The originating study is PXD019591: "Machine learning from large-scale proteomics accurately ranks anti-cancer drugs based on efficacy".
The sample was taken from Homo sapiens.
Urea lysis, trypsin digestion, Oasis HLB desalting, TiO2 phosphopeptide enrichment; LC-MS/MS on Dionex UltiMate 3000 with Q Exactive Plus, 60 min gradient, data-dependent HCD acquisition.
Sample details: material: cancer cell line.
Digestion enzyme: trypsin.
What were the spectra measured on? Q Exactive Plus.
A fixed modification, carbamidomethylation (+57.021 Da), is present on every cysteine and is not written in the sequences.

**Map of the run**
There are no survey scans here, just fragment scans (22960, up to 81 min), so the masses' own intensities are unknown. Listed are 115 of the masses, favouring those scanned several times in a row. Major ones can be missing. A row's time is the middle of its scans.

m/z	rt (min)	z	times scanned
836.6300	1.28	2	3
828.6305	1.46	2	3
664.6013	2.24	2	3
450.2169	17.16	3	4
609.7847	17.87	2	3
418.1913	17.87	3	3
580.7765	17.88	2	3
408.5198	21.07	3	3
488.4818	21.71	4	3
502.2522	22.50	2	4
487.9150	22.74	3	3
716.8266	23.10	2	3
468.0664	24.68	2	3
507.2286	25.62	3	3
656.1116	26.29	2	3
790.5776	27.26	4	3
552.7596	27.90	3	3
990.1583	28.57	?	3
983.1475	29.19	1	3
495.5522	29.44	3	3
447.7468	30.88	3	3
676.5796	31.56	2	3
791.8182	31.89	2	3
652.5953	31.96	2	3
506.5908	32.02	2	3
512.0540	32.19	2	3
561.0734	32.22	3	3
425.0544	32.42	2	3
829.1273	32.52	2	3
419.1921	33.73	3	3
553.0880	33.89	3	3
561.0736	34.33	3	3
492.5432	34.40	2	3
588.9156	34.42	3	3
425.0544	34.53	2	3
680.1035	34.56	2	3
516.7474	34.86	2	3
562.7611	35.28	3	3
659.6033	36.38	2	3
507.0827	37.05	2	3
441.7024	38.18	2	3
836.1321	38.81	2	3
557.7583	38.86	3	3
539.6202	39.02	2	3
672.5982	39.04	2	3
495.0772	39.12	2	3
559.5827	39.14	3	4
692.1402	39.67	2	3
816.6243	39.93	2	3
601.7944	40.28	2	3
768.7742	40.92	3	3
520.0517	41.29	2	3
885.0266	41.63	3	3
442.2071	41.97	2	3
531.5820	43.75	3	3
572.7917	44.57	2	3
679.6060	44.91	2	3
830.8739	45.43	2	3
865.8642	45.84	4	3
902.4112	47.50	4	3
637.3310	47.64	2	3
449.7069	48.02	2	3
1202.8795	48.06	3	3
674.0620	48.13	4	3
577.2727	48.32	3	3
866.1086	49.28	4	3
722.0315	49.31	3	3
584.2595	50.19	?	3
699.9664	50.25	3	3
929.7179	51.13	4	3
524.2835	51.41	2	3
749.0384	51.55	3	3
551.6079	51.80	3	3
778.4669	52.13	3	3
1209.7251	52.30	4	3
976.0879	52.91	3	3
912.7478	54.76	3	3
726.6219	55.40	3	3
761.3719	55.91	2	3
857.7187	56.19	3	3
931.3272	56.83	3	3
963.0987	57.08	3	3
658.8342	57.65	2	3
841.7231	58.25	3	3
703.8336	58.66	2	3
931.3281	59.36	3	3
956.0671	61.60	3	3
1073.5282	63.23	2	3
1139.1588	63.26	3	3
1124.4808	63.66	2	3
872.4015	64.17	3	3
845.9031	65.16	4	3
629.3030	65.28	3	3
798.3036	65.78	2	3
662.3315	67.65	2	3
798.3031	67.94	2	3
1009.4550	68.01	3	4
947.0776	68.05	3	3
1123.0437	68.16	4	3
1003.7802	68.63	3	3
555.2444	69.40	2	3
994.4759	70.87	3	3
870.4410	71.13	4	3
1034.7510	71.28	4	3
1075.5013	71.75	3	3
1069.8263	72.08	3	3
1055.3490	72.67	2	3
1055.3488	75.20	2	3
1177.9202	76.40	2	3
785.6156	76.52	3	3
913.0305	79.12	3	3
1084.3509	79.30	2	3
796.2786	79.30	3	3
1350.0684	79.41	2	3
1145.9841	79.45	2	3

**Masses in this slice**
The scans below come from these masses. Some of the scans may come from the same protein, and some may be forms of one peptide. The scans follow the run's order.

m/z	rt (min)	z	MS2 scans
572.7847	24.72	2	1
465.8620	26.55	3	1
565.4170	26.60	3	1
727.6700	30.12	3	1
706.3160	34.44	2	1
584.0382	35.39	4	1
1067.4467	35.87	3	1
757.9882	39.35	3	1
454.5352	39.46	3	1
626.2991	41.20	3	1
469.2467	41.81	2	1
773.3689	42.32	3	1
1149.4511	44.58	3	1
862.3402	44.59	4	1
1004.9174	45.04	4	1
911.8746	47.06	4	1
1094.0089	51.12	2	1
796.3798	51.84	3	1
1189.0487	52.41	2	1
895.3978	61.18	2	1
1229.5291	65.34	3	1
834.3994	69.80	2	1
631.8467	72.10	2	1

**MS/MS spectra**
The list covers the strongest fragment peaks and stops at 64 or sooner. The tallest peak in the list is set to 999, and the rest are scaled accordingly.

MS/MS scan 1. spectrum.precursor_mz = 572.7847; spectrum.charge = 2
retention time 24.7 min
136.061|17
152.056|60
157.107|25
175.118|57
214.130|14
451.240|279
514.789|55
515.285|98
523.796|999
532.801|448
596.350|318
Explained peaks:
ion	m/z
y1+ +R	175.118
y6+	596.350
b2+ +RG	214.130
y1-H2O+	157.107
b5-H3PO4+	451.240
prec-H3PO4++	523.796
Rank 1: RGPGT[+79.9663]PGPVAR
Confidence: likely, 80%
Protein: ADP-ribosylation factor-like protein 6-interacting protein 6 (ARL6IP6, Q8N6S5), if the peptide is right

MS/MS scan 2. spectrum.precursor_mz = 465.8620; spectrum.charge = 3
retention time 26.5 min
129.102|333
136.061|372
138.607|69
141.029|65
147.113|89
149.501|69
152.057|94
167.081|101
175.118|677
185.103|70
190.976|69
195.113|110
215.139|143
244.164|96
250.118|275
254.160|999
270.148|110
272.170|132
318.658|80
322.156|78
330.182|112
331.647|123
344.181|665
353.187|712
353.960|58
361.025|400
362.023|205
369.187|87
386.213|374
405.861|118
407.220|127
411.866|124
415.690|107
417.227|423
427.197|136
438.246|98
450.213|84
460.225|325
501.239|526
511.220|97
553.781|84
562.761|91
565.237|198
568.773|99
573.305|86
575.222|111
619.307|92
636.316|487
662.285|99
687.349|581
Explained peaks:
ion	m/z
y1+ +R	175.118
y2+ +M[+15.9949]	322.156
y3+ +Q	450.213
y4+ +D	565.237
y5+ +P	662.285
y5++	331.647
b2+ +PR	254.160
b4+ +PS	438.246
y3-CH4SO+	386.213
y4-CH4SO+	501.239
b6-H3PO4+	636.316
b6-H3PO4++	318.658
Rank 1: PRPSES[+79.9663]PDQM[+15.9949]R
Confidence: probable, 85%
Close rivals: PRPS[+79.9663]ESPDQM[+15.9949]R (unlikely, 15%)
Protein: Period circadian protein homolog 3 (PER3, P56645)

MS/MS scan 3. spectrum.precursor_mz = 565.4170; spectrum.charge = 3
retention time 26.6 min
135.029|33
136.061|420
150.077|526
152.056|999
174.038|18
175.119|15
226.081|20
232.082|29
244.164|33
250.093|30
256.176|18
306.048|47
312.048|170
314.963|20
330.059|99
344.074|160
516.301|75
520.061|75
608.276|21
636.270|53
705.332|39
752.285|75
Explained peaks: none made
Rank 1: not identified

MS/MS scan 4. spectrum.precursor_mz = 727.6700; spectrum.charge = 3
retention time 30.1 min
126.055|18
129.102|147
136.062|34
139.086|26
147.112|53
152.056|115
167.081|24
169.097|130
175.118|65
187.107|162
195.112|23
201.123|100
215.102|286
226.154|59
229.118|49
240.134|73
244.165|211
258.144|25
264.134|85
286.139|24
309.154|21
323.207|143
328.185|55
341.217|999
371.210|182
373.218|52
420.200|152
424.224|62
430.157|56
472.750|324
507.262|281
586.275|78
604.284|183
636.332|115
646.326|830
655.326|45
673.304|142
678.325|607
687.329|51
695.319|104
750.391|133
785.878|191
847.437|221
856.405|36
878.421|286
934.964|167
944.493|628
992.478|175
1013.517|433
Explained peaks:
ion	m/z
y1+ +K	147.112
y2+ +P	244.165
y3+ +P	341.217
y7+	750.391
y8+ +P	847.437
y8++	424.224
y9+ +P	944.493
y9++	472.750
b2+ +VD	215.102
b3+ +L	328.185
y1-H2O+	129.102
y2-H2O+	226.154
y3-H2O+	323.207
y10-H3PO4+	1013.517
y10-H3PO4++	507.262
y15-H3PO4++	785.878
y17-H3PO4++	878.421
y18-H3PO4++	934.964
y19-H3PO4++	992.478
a2+	187.107
internal-PP	195.112
internal-DL-CO	201.123
internal-DL	229.118
internal-EK-H2O	240.134
internal-EK	258.144
internal-DLG	286.139
internal-PPN	309.154
internal-NGEE	430.157
internal-PPNASH	604.284
Rank 1: VDLGQNGEEKS[+79.9663]PPNASHPPK
Confidence: confident, 99%
Protein: CapZ-interacting protein (RCSD1, Q6JBY9)

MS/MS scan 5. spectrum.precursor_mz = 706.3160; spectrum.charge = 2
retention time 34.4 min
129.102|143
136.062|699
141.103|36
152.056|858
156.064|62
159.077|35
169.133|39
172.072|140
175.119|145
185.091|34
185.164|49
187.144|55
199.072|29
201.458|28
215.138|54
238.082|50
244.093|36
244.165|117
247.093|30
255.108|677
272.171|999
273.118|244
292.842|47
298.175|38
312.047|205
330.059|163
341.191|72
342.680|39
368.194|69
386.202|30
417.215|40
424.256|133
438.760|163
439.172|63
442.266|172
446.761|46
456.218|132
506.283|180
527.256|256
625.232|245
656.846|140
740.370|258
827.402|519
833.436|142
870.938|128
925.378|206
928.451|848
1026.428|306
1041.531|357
Explained peaks:
ion	m/z
y1+ +R	175.119
y2+ +P	272.171
y3+ +S[+79.9663]	439.172
y5+ +AD	625.232
y8+ +SNV	925.378
y9+ +T	1026.428
b2+ +NG	172.072
b3+ +T	273.118
b4+ +L	386.202
y3-H3PO4+	341.191
y4-H3PO4+	456.218
y5-H3PO4+	527.256
y7-H3PO4+	740.370
y8-H3PO4+	827.402
y9-H3PO4+	928.451
y10-H3PO4+	1041.531
b3-H2O+	255.108
b4-H2O+	368.194
internal-GT	159.077
internal-TL-CO	187.144
internal-TL	215.138
Rank 1: NGTLTSNVADS[+79.9663]PR
Confidence: confident, 99%
Protein: Translocating chain-associated membrane protein 1 (TRAM1, Q15629)

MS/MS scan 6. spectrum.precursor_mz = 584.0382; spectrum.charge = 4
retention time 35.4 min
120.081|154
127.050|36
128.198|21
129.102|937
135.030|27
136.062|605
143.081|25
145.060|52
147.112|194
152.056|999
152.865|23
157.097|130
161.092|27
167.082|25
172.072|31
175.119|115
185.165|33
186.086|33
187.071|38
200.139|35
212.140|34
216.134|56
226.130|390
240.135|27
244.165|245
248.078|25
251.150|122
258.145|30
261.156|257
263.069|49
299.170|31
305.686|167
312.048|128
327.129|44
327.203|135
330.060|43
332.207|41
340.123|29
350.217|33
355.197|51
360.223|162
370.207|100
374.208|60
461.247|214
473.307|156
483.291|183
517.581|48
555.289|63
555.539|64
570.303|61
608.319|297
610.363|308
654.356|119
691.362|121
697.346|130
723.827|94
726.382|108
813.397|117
Explained peaks:
ion	m/z
y1+ +K	147.112
y2+ +N	261.156
y3+ +V	360.223
y4+ +L	473.307
y5+ +H	610.363
y5++	305.686
y13+++	517.581
b3++ +KPS	157.097
b4+ +G	370.207
b5+ +L	483.291
b6++ +N	299.170
b7+ +G	654.356
y1-H2O+	129.102
y12-H3PO4++	691.362
b16-H3PO4++	813.397
internal-SGL-H2O	240.135
internal-SGL	258.145
internal-LVN	327.203
internal-VHL	350.217
internal-PSGL	355.197
Rank 1: KPSGLNGEASKS[+79.9663]QEMVHLVNK
Confidence: possible, 50%
Close rivals: KPSGLNGEAS[+79.9663]KSQEMVHLVNK (possible, 45%)
Protein: CD44 antigen (CD44, P16070)

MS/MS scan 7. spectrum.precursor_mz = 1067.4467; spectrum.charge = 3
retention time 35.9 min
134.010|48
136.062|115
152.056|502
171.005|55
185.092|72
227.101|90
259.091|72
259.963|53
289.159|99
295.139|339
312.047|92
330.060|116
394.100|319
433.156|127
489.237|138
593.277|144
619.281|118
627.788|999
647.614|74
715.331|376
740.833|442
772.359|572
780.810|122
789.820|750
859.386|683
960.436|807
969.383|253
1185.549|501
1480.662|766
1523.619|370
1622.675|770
Explained peaks:
ion	m/z
y2+ +NR	289.159
y4+ +AE	489.237
y6+ +PE	715.331
y7+ +G	772.359
y8+ +S	859.386
y9+ +T	960.436
y11+ +PQ	1185.549
y11++	593.277
y14++ +PES[+79.9663]	789.820
b4+	433.156
b9+	969.383
b14+	1523.619
b15+ +V	1622.675
y12-H3PO4++	627.788
y14-H3PO4+	1480.662
y14-H3PO4++	740.833
y14-H2O++	780.810
internal-PE	227.101
internal-EE	259.091
internal-PES[+79.9663]	394.100
Rank 1: SSEEVDGQHPAQEEVPES[+79.9663]PQTSGPEAENR
Confidence: probable, 90%
Protein: CapZ-interacting protein (RCSD1, Q6JBY9)

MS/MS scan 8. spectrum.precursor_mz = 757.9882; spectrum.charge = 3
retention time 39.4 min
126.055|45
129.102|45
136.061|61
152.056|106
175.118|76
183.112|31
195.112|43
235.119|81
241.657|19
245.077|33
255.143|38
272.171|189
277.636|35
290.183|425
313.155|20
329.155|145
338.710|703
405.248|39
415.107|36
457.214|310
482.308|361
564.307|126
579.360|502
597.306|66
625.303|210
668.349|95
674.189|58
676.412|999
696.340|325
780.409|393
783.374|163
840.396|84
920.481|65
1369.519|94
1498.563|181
Explained peaks:
ion	m/z
y1+ +R	175.118
y2+ +P	272.171
y4+ +PL	482.308
y4++	241.657
y5+ +P	579.360
y5++	290.183
y6+ +P	676.412
y6++	338.710
y8+ +DE	920.481
b3+ +RGD	329.155
b4+ +Q	457.214
b5++ +P	277.636
b6+ +A	625.303
b6++	313.155
b7+ +A	696.340
b8+ +S	783.374
b9+ +G	840.396
y2-NH3+	255.143
b14-H3PO4+	1369.519
b15-H3PO4+	1498.563
a6+	597.306
a7+	668.349
internal-PP	195.112
internal-DE	245.077
internal-PPPL	405.248
Rank 1: RGDQPAASGDS[+79.9663]DDDEPPPLPR
Confidence: confident, 99%
Protein: Membrane-associated progesterone receptor component 1 (PGRMC1, O00264)

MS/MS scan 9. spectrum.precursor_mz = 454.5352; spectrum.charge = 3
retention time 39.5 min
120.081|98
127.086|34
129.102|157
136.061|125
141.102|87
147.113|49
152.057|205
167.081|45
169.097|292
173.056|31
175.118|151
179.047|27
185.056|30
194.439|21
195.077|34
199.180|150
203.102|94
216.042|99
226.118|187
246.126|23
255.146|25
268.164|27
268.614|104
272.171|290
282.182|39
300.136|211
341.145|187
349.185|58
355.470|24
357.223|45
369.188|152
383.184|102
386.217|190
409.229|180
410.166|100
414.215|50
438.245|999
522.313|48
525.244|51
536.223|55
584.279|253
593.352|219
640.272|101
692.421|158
Explained peaks:
ion	m/z
y1+ +R	175.118
y2+ +P	272.171
y4+ +PS[+79.9663]	536.223
y4++	268.614
b2+ +PA	169.097
b3+ +M	300.136
b5+ +PQ	525.244
b6+ +D	640.272
y2-NH3+	255.146
y4-H3PO4+	438.245
a2+	141.102
internal-PQ	226.118
internal-PQD	341.145
Rank 1: PAMPQDSVPS[+79.9663]PR
Confidence: confident, 99%
Protein: ATP-citrate synthase (ACLY, P53396)

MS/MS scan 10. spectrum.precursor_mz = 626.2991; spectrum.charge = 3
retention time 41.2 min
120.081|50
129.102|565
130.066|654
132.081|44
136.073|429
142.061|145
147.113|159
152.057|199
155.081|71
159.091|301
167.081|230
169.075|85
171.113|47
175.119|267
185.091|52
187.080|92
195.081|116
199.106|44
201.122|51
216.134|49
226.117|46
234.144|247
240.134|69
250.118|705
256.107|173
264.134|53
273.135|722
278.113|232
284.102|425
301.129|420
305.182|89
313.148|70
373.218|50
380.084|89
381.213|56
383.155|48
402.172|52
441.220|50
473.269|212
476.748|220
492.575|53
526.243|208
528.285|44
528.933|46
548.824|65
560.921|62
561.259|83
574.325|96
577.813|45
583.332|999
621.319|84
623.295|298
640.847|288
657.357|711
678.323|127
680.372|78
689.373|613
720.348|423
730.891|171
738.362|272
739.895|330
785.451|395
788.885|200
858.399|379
Explained peaks:
ion	m/z
y1+ +K	147.113
y2+ +S	234.144
y3+ +A	305.182
y5+ +PA	473.269
y7+ +PS	657.357
y8+ +K	785.451
y11++ +PTI	548.824
y14++ +PDS[+79.9663]	738.362
y14+++	492.575
y15++ +T	788.885
b2+ +NW	301.129
b3+ +T	402.172
y1-H2O+	129.102
y2-H2O+	216.134
y12-H3PO4++	583.332
y13-H3PO4++	640.847
y14-H3PO4++	689.373
y15-H3PO4++	739.895
b2-NH3+	284.102
a2+	273.135
internal-PS-H2O	167.081
internal-TP-CO	171.113
internal-PS	185.091
internal-TP	199.106
internal-PAA	240.134
internal-PDS[+79.9663]	380.084
W immonium	159.091
Rank 1: NWTPDS[+79.9663]PTIKPSPAASK
Confidence: confident, 98%
Protein: Thioredoxin-dependent peroxide reductase, mitochondrial (PRDX3, P30048)

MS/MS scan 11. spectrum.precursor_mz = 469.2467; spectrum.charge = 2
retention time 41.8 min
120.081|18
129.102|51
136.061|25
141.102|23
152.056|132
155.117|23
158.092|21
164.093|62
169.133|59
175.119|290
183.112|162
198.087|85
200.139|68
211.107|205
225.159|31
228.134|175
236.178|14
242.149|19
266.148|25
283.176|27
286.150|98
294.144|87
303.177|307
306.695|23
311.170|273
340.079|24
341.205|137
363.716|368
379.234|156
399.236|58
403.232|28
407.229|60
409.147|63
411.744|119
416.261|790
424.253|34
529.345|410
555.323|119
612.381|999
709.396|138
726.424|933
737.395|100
Explained peaks:
ion	m/z
y1+ +R	175.119
y2+ +Q	303.177
y3+ +L	416.261
y4+ +L	529.345
b2+ +LN	228.134
b3+ +T[+79.9663]	409.147
y1-NH3+	158.092
y2-NH3+	286.150
y3-NH3+	399.236
y5-H3PO4+	612.381
y5-H3PO4++	306.695
y6-H3PO4+	726.424
y6-H3PO4++	363.716
b2-NH3+	211.107
b3-H3PO4+	311.170
b4-H3PO4+	424.253
a2+	200.139
internal-LQ	242.149
Rank 1: LNT[+79.9663]LLQR
Confidence: probable, 95%
Protein: Heterogeneous nuclear ribonucleoprotein U (HNRNPU, Q00839) (or a close relative)

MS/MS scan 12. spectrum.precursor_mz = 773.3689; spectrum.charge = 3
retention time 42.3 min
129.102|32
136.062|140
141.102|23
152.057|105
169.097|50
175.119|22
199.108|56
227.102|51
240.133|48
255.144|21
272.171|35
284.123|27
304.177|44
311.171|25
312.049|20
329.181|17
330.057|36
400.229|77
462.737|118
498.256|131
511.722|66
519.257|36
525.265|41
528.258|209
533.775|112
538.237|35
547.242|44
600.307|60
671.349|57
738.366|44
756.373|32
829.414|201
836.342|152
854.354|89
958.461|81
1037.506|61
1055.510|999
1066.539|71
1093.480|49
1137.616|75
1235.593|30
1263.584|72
Explained peaks:
ion	m/z
y1+ +R	175.119
y2+ +P	272.171
y4+ +GA	400.229
y6+ +AE	600.307
y7+ +A	671.349
y9+ +GT	829.414
y10+ +E	958.461
y11+ +P	1055.510
y11++	528.258
b2+ +RF	304.177
b7+	854.354
b9++ +PA	511.722
b10+ +A	1093.480
b10++	547.242
b12+ +AV	1263.584
y2-NH3+	255.144
y11-H2O+	1037.506
y11-H2O++	519.257
b7-H3PO4+	756.373
b7-H2O+	836.342
b9-H3PO4++	462.737
b10-H3PO4++	498.256
b10-H2O++	538.237
b11-H3PO4+	1066.539
b11-H3PO4++	533.775
a12+	1235.593
internal-PA-CO	141.102
internal-PA	169.097
internal-PT	199.108
internal-PE	227.102
internal-PAA	240.133
internal-PEG	284.123
internal-PAAA	311.171
Rank 1: RFS[+79.9663]QGPTPAAAVPEGTAAEGAPR
Confidence: possible, 55%
Close rivals: RFSQGPT[+79.9663]PAAAVPEGTAAEGAPR (possible, 40%)
Protein: tRNA-dihydrouridine(47) synthase [NAD(P)(+)]-like (DUS3L, Q96G46)

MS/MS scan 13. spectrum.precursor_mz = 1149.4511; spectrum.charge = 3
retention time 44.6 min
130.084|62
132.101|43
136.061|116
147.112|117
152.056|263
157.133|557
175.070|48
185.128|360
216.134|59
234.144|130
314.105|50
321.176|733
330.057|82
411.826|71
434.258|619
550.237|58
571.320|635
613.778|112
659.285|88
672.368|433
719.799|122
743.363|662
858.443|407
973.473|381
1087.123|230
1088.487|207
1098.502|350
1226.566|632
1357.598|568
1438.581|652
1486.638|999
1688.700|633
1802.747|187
Explained peaks:
ion	m/z
y1+ +K	147.112
y2+ +S	234.144
y3+ +S	321.176
y4+ +L	434.258
y5+ +H	571.320
y6+ +T	672.368
y7+ +W	858.443
y8+ +D	973.473
y9+ +D	1088.487
y12++ +GGD	659.285
b2+ +AL	185.128
b7+	743.363
b10+ +PEE	1098.502
b11+ +Q	1226.566
b11++	613.778
b12+ +M	1357.598
b13+ +E	1486.638
b15+ +SD	1688.700
b16+ +N	1802.747
y1-NH3+	130.084
y2-H2O+	216.134
a2+	157.133
internal-SS	175.070
Rank 1: ALESEGRPEEQMESDNCS[+79.9663]GGDDDWTHLSSK
Confidence: confident, 98%
Protein: Sequestosome-1 (SQSTM1, Q13501)

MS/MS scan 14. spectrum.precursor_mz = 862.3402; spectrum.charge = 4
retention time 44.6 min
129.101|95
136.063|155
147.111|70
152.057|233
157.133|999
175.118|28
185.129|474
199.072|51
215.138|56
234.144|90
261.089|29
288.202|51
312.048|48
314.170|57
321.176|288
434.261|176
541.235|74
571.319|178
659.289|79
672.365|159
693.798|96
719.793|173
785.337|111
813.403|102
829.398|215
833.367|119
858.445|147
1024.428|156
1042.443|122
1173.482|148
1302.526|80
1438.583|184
Same neutral mass as scan 13, at another charge and at about the same time. Recurring here: scan 13's y1+, y2+, y3+, y4+, y5+, y6+, y7+ and y12++.
Explained peaks:
ion	m/z
y1+ +K	147.111
y2+ +S	234.144
y3+ +S	321.176
y4+ +L	434.261
y5+ +H	571.319
y6+ +T	672.365
y7+ +W	858.445
y12++	659.289
b2+ +AL	185.129
b3+ +E	314.170
y1-H2O+	129.101
y13-H3PO4++	693.798
b10-NH3++	541.235
a2+	157.133
internal-ME	261.089
Rank 1: ALESEGRPEEQMESDNCS[+79.9663]GGDDDWTHLSSK
Confidence: likely, 70%
Close rivals: ALESEGRPEEQMES[+79.9663]DNCSGGDDDWTHLSSK (unlikely, 10%); ALES[+79.9663]EGRPEEQMESDNCSGGDDDWTHLSSK (unlikely, 5%)
Protein: Sequestosome-1 (SQSTM1, Q13501)

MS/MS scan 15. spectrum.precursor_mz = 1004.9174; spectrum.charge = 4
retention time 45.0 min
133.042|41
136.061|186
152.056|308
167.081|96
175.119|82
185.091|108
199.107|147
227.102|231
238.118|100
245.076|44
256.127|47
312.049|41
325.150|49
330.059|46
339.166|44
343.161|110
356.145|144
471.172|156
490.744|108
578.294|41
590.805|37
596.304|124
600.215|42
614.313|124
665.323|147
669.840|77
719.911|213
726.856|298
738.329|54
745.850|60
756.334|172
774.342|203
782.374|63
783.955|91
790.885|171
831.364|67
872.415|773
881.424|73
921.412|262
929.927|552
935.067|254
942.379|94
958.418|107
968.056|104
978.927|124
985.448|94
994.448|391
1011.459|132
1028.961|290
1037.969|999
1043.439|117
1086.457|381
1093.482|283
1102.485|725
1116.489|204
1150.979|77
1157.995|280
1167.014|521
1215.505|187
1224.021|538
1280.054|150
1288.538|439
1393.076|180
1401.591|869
Explained peaks:
ion	m/z
y1+ +R	175.119
y14++	921.412
y15++ +D	978.927
y16++ +E	1043.439
b3+ +TGP	256.127
b7+	614.313
b8+ +C	774.342
b10+ +PS	958.418
b12+ +AS	1116.489
y7-H3PO4++	490.744
y9-H3PO4++	590.805
y11-H3PO4++	669.840
y12-H3PO4++	726.856
y13-H3PO4++	790.885
y13-NH3++	831.364
y14-H3PO4++	872.415
y15-H3PO4++	929.927
y16-H3PO4++	994.448
y17-H3PO4++	1037.969
y18-H3PO4++	1102.485
y19-H3PO4++	1167.014
b3-H2O+	238.118
b4-H2O+	339.166
b7-H2O+	596.304
b8-H2O+	756.334
b11-H2O+	1011.459
internal-PS-H2O	167.081
internal-PS	185.091
internal-PT	199.107
internal-PE	227.102
internal-ED	245.076
internal-GPTS	343.161
internal-PEE	356.145
internal-PEED	471.172
internal-PEEDE	600.215
C(cam) immonium	133.042
Rank 1: TGPTSGLCPSASPEEDEESEDYQNSASIHQWRES[+79.9663]R
Confidence: possible, 60%
Close rivals: TGPTSGLCPSASPEEDEESEDYQNS[+79.9663]ASIHQWRESR (unlikely, 20%); TGPTSGLCPSASPEEDEESEDYQNSAS[+79.9663]IHQWRESR (unlikely, 20%)
Protein: Linker for activation of T-cells family member 2 (LAT2, Q9GZY6)

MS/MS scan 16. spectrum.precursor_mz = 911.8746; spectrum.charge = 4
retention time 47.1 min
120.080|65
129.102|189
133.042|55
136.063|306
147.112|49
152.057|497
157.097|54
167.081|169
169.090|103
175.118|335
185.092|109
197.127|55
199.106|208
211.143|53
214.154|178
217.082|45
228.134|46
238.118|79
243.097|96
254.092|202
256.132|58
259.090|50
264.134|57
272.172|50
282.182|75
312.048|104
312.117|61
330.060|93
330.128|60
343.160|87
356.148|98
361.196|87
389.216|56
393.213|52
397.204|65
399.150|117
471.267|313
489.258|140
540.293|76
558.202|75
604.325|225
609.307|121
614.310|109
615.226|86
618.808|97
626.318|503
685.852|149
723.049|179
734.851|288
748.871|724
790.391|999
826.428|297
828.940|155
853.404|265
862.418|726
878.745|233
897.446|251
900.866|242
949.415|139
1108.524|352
Explained peaks:
ion	m/z
y1+ +R	175.118
y2+ +W	361.196
y3+ +Q	489.258
y4+ +H	626.318
y6+ +SI	826.428
y14++	900.866
b3+ +TGP	256.132
b7+	614.310
b3-H2O+	238.118
b9-H2O+	853.404
a3+	228.134
internal-GPTS	343.160
C(cam) immonium	133.042
Rank 1: TGPTSGLCPSASPEEDEESEDY[+79.9663]QNSASIHQWR
Confidence: possible, 50%
Close rivals: TGPTSGLCPSASPEEDEESEDYQNS[+79.9663]ASIHQWR (unlikely, 15%); TGPTSGLCPSASPEEDEES[+79.9663]EDYQNSASIHQWR (unlikely, 10%); TGPTSGLCPSAS[+79.9663]PEEDEESEDYQNSASIHQWR (unlikely, 10%)
Protein: Linker for activation of T-cells family member 2 (LAT2, Q9GZY6)

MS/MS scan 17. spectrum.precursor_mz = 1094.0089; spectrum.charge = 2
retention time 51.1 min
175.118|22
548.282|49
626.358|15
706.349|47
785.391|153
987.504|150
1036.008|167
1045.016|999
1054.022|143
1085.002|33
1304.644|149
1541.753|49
Explained peaks:
ion	m/z
y1+ +R	175.118
y6+	706.349
y12+	1304.644
b4+	548.282
y15-H3PO4+	1541.753
y18-H3PO4++	987.504
b7-H3PO4+	785.391
prec-H3PO4++	1045.016
prec-H2O++	1085.002
Rank 1: DYIRPAS[+79.9663]PATETVPAFSER
Confidence: probable, 90%
Protein: Staphylococcal nuclease domain-containing protein 1 (SND1, Q7KZF4)

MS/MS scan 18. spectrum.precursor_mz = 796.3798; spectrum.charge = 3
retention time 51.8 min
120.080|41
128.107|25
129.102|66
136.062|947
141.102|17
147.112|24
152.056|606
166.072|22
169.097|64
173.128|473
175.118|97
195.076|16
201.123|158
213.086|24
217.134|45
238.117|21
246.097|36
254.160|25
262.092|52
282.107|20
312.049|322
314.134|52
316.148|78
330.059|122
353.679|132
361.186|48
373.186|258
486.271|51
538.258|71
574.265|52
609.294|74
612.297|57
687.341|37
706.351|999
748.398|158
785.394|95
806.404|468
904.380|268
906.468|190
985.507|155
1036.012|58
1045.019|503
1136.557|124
Against scan 17, this peptide measures about 200.11 Da heavier. The peaks in common include that scan's y1+ and y6+. Shifted by that mass: that scan's b4+ to 748.398 (b6+ here).
Explained peaks:
ion	m/z
y1+ +R	175.118
y4+ +FSE	538.258
y5+ +A	609.294
y6+ +P	706.351
y6++	353.679
y8+ +TV	906.468
y10+ +TE	1136.557
b2+ +TV	201.123
b3+ +D	316.148
b6+ +YIR	748.398
y3-H2O+	373.186
y13-H3PO4++	687.341
y19-H3PO4++	1045.019
b9-H3PO4+	985.507
a2+	173.128
internal-PA-CO	141.102
internal-PA	169.097
internal-RP	254.160
F immonium	120.080
Rank 1: TVDYIRPAS[+79.9663]PATETVPAFSER
Confidence: confident, 99%
Protein: Staphylococcal nuclease domain-containing protein 1 (SND1, Q7KZF4)

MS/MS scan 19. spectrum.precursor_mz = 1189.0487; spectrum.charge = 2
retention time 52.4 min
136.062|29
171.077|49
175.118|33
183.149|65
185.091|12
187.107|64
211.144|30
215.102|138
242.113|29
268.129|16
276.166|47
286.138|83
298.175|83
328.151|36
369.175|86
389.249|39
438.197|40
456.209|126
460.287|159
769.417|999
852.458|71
Explained peaks:
ion	m/z
y1+ +R	175.118
y2+ +T	276.166
y3+ +L	389.249
y4+ +A	460.287
y7+ +PPD	769.417
b2+ +DV	215.102
b3+ +A	286.138
y8-H3PO4+	852.458
b3-H2O+	268.129
b4-H2O+	369.175
b5-H2O+	456.209
a2+	187.107
internal-PI-CO	183.149
internal-SP	185.091
internal-PI	211.144
internal-SPI	298.175
internal-PTE	328.151
Rank 1: DVATSPISPTENNTT[+79.9663]PPDALTR
Confidence: possible, 55%
Close rivals: DVATS[+79.9663]PISPTENNTTPPDALTR (unlikely, 15%); DVATSPIS[+79.9663]PTENNTTPPDALTR (unlikely, 15%)
Protein: Serine/threonine-protein kinase PAK 1 (PAK1, Q13153), if the peptide is right

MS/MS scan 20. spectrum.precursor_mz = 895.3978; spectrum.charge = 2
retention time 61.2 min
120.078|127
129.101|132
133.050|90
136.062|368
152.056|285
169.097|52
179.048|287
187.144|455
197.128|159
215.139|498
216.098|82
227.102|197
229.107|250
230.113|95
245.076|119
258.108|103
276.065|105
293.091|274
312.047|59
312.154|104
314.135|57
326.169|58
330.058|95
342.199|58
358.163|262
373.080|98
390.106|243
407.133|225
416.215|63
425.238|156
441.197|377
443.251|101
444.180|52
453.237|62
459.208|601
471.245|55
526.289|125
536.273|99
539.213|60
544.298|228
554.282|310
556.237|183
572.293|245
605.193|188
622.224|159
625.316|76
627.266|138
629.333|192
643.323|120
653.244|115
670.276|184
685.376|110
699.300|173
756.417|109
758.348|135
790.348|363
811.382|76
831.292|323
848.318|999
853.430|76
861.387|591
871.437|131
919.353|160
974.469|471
Explained peaks:
ion	m/z
y1+ +C	179.048
y2+ +N	293.091
y3+ +N	407.133
y5+ +SQ	622.224
y7+ +PE	848.318
y8+ +A	919.353
b2+ +TL	215.139
b4+ +ED	459.208
b5+ +I	572.293
b6+ +L	685.376
b7+ +A	756.417
b8+ +D	871.437
y2-NH3+	276.065
y3-NH3+	390.106
y5-NH3+	605.193
y7-NH3+	831.292
b2-H2O+	197.128
b3-H2O+	326.169
b4-H2O+	441.197
b5-H2O+	554.282
b8-H2O+	853.430
a2+	187.144
a5+	544.298
internal-AP	169.097
internal-SQ	216.098
internal-PE	227.102
internal-ED	245.076
internal-ADA	258.108
internal-PES	314.135
internal-DIL	342.199
internal-LED	358.163
internal-SQNN	444.180
internal-LEDI	471.245
internal-PESQN	556.237
internal-PESQNN	670.276
Rank 1: TLEDILADAPESQNNC
Confidence: confident, 99%
Protein: Stimulator of interferon genes protein (STING1, Q86WV6)

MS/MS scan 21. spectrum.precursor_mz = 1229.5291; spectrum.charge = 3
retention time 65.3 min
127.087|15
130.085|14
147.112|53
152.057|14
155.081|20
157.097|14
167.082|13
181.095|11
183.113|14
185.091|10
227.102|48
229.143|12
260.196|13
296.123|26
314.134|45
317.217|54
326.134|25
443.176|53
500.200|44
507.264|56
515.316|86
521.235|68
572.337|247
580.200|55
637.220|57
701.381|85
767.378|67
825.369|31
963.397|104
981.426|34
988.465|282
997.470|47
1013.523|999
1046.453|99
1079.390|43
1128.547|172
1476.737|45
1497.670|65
Explained peaks:
ion	m/z
y1+ +K	147.112
y2+ +L	260.196
y3+ +G	317.217
y5+ +PT	515.316
y6+ +G	572.337
y7+ +E	701.381
y10+ +PSQ	1013.523
y10++	507.264
y11+ +D	1128.547
y16++	825.369
y20++	1046.453
y1-NH3+	130.085
y20-H3PO4++	997.470
b3-H2O+	326.134
b14-H3PO4+	1497.670
internal-GP-CO	127.087
internal-GP	155.081
internal-PS-CO	157.097
internal-PS-H2O	167.082
internal-PS	185.091
internal-PE	227.102
internal-PES-H2O	296.123
internal-PES	314.134
internal-PESE	443.176
internal-PESEG	500.200
internal-PS[+79.9663]SLD	580.200
Rank 1: EVDPS[+79.9663]TGELQSLQMPESEGPS[+79.9663]SLDPSQEGPTGLK
Confidence: unlikely, 20%
Close rivals: EVDPS[+79.9663]TGELQSLQMPESEGPSS[+79.9663]LDPSQEGPTGLK (unlikely, 20%); EVDPSTGELQS[+79.9663]LQMPESEGPS[+79.9663]SLDPSQEGPTGLK (unlikely, 10%); EVDPSTGELQS[+79.9663]LQMPESEGPSS[+79.9663]LDPSQEGPTGLK (unlikely, 10%)
Protein: Sequestosome-1 (SQSTM1, Q13501), if the peptide is right

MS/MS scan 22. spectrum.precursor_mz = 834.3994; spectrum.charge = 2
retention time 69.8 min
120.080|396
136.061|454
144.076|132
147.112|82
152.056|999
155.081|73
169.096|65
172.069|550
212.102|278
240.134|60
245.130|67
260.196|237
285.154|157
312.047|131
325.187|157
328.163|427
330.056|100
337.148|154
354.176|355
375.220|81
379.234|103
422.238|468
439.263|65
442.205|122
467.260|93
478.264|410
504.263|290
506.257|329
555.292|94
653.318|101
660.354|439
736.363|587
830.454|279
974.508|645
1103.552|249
Explained peaks:
ion	m/z
y1+ +K	147.112
y2+ +L	260.196
y3+ +D	375.220
y4+ +E	504.263
b3+ +AAP	240.134
Rank 1: AAPEEHCRRGEDLK
Confidence: likely, 70%
Protein: Cilia- and flagella-associated protein 46 (CFAP46, Q8IYW2), if the peptide is right

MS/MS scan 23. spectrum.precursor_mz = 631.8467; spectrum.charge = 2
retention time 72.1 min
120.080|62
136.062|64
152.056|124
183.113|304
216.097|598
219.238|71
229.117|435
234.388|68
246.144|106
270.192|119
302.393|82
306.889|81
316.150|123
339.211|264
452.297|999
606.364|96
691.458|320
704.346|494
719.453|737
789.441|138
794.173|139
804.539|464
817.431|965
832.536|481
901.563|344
Explained peaks:
ion	m/z
y2+ +QV	246.144
b2+ +RL	270.192
b6+	704.346
b7+ +L	817.431
y2-NH3+	229.117
y3-NH3+	316.150
b3-H3PO4+	339.211
b4-H3PO4+	452.297
b6-H3PO4+	606.364
b7-H3PO4+	719.453
b8-H3PO4+	832.536
a7+	789.441
internal-SQ	216.097
Rank 1: RLS[+79.9663]LPGLLSQV
Confidence: confident, 99%
Protein: Alsin (ALS2, Q96Q42)

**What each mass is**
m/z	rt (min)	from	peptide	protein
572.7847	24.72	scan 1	RGPGT[+79.9663]PGPVAR (uncertain)	ARL6IP6, if the peptide is right
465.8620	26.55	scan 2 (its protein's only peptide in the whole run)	PRPSES[+79.9663]PDQM[+15.9949]R (site uncertain)	PER3 (rests on one peptide)
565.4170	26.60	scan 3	unknown	-
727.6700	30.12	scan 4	VDLGQNGEEKS[+79.9663]PPNASHPPK	RCSD1
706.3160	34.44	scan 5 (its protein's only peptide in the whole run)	NGTLTSNVADS[+79.9663]PR	TRAM1 (rests on one peptide)
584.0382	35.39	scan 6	KPSGLNGEASKS[+79.9663]QEMVHLVNK (site uncertain)	CD44
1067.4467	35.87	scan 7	SSEEVDGQHPAQEEVPES[+79.9663]PQTSGPEAENR	RCSD1
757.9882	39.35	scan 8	RGDQPAASGDS[+79.9663]DDDEPPPLPR	PGRMC1
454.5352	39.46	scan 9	PAMPQDSVPS[+79.9663]PR	ACLY
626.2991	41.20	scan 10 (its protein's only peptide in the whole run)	NWTPDS[+79.9663]PTIKPSPAASK	PRDX3 (rests on one peptide)
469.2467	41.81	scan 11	LNT[+79.9663]LLQR	HNRNPU (or a close relative)
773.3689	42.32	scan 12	RFS[+79.9663]QGPTPAAAVPEGTAAEGAPR (site uncertain)	DUS3L
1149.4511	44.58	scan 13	ALESEGRPEEQMESDNCS[+79.9663]GGDDDWTHLSSK	SQSTM1
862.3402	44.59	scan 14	ALESEGRPEEQMESDNCS[+79.9663]GGDDDWTHLSSK (site uncertain)	SQSTM1
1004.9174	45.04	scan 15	TGPTSGLCPSASPEEDEESEDYQNSASIHQWRES[+79.9663]R (site uncertain)	LAT2
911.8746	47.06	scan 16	TGPTSGLCPSASPEEDEESEDY[+79.9663]QNSASIHQWR (site uncertain)	LAT2
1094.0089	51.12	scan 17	DYIRPAS[+79.9663]PATETVPAFSER	SND1
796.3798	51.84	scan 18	TVDYIRPAS[+79.9663]PATETVPAFSER	SND1
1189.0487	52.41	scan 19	DVATSPISPTENNTT[+79.9663]PPDALTR (uncertain)	PAK1, if the peptide is right
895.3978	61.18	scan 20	TLEDILADAPESQNNC	STING1
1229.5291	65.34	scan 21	EVDPS[+79.9663]TGELQSLQMPESEGPS[+79.9663]SLDPSQEGPTGLK (only a guess)	SQSTM1, if the peptide is right
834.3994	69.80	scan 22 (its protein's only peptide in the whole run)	AAPEEHCRRGEDLK (uncertain)	CFAP46, if the peptide is right (rests on one peptide)
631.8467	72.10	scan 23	RLS[+79.9663]LPGLLSQV	ALS2

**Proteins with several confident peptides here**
- Scans 4 and 7: 2 peptides of CapZ-interacting protein (RCSD1, Q6JBY9). These scans cover residues 58-77 and 267-295 of its 416 residues.
- Scans 15 and 16: 2 peptides of Linker for activation of T-cells family member 2 (LAT2, Q9GZY6). These scans cover residues 172-206 of its 243 residues.
- Scans 17 and 18: 2 peptides of Staphylococcal nuclease domain-containing protein 1 (SND1, Q7KZF4). These scans cover residues 418-438 of its 910 residues.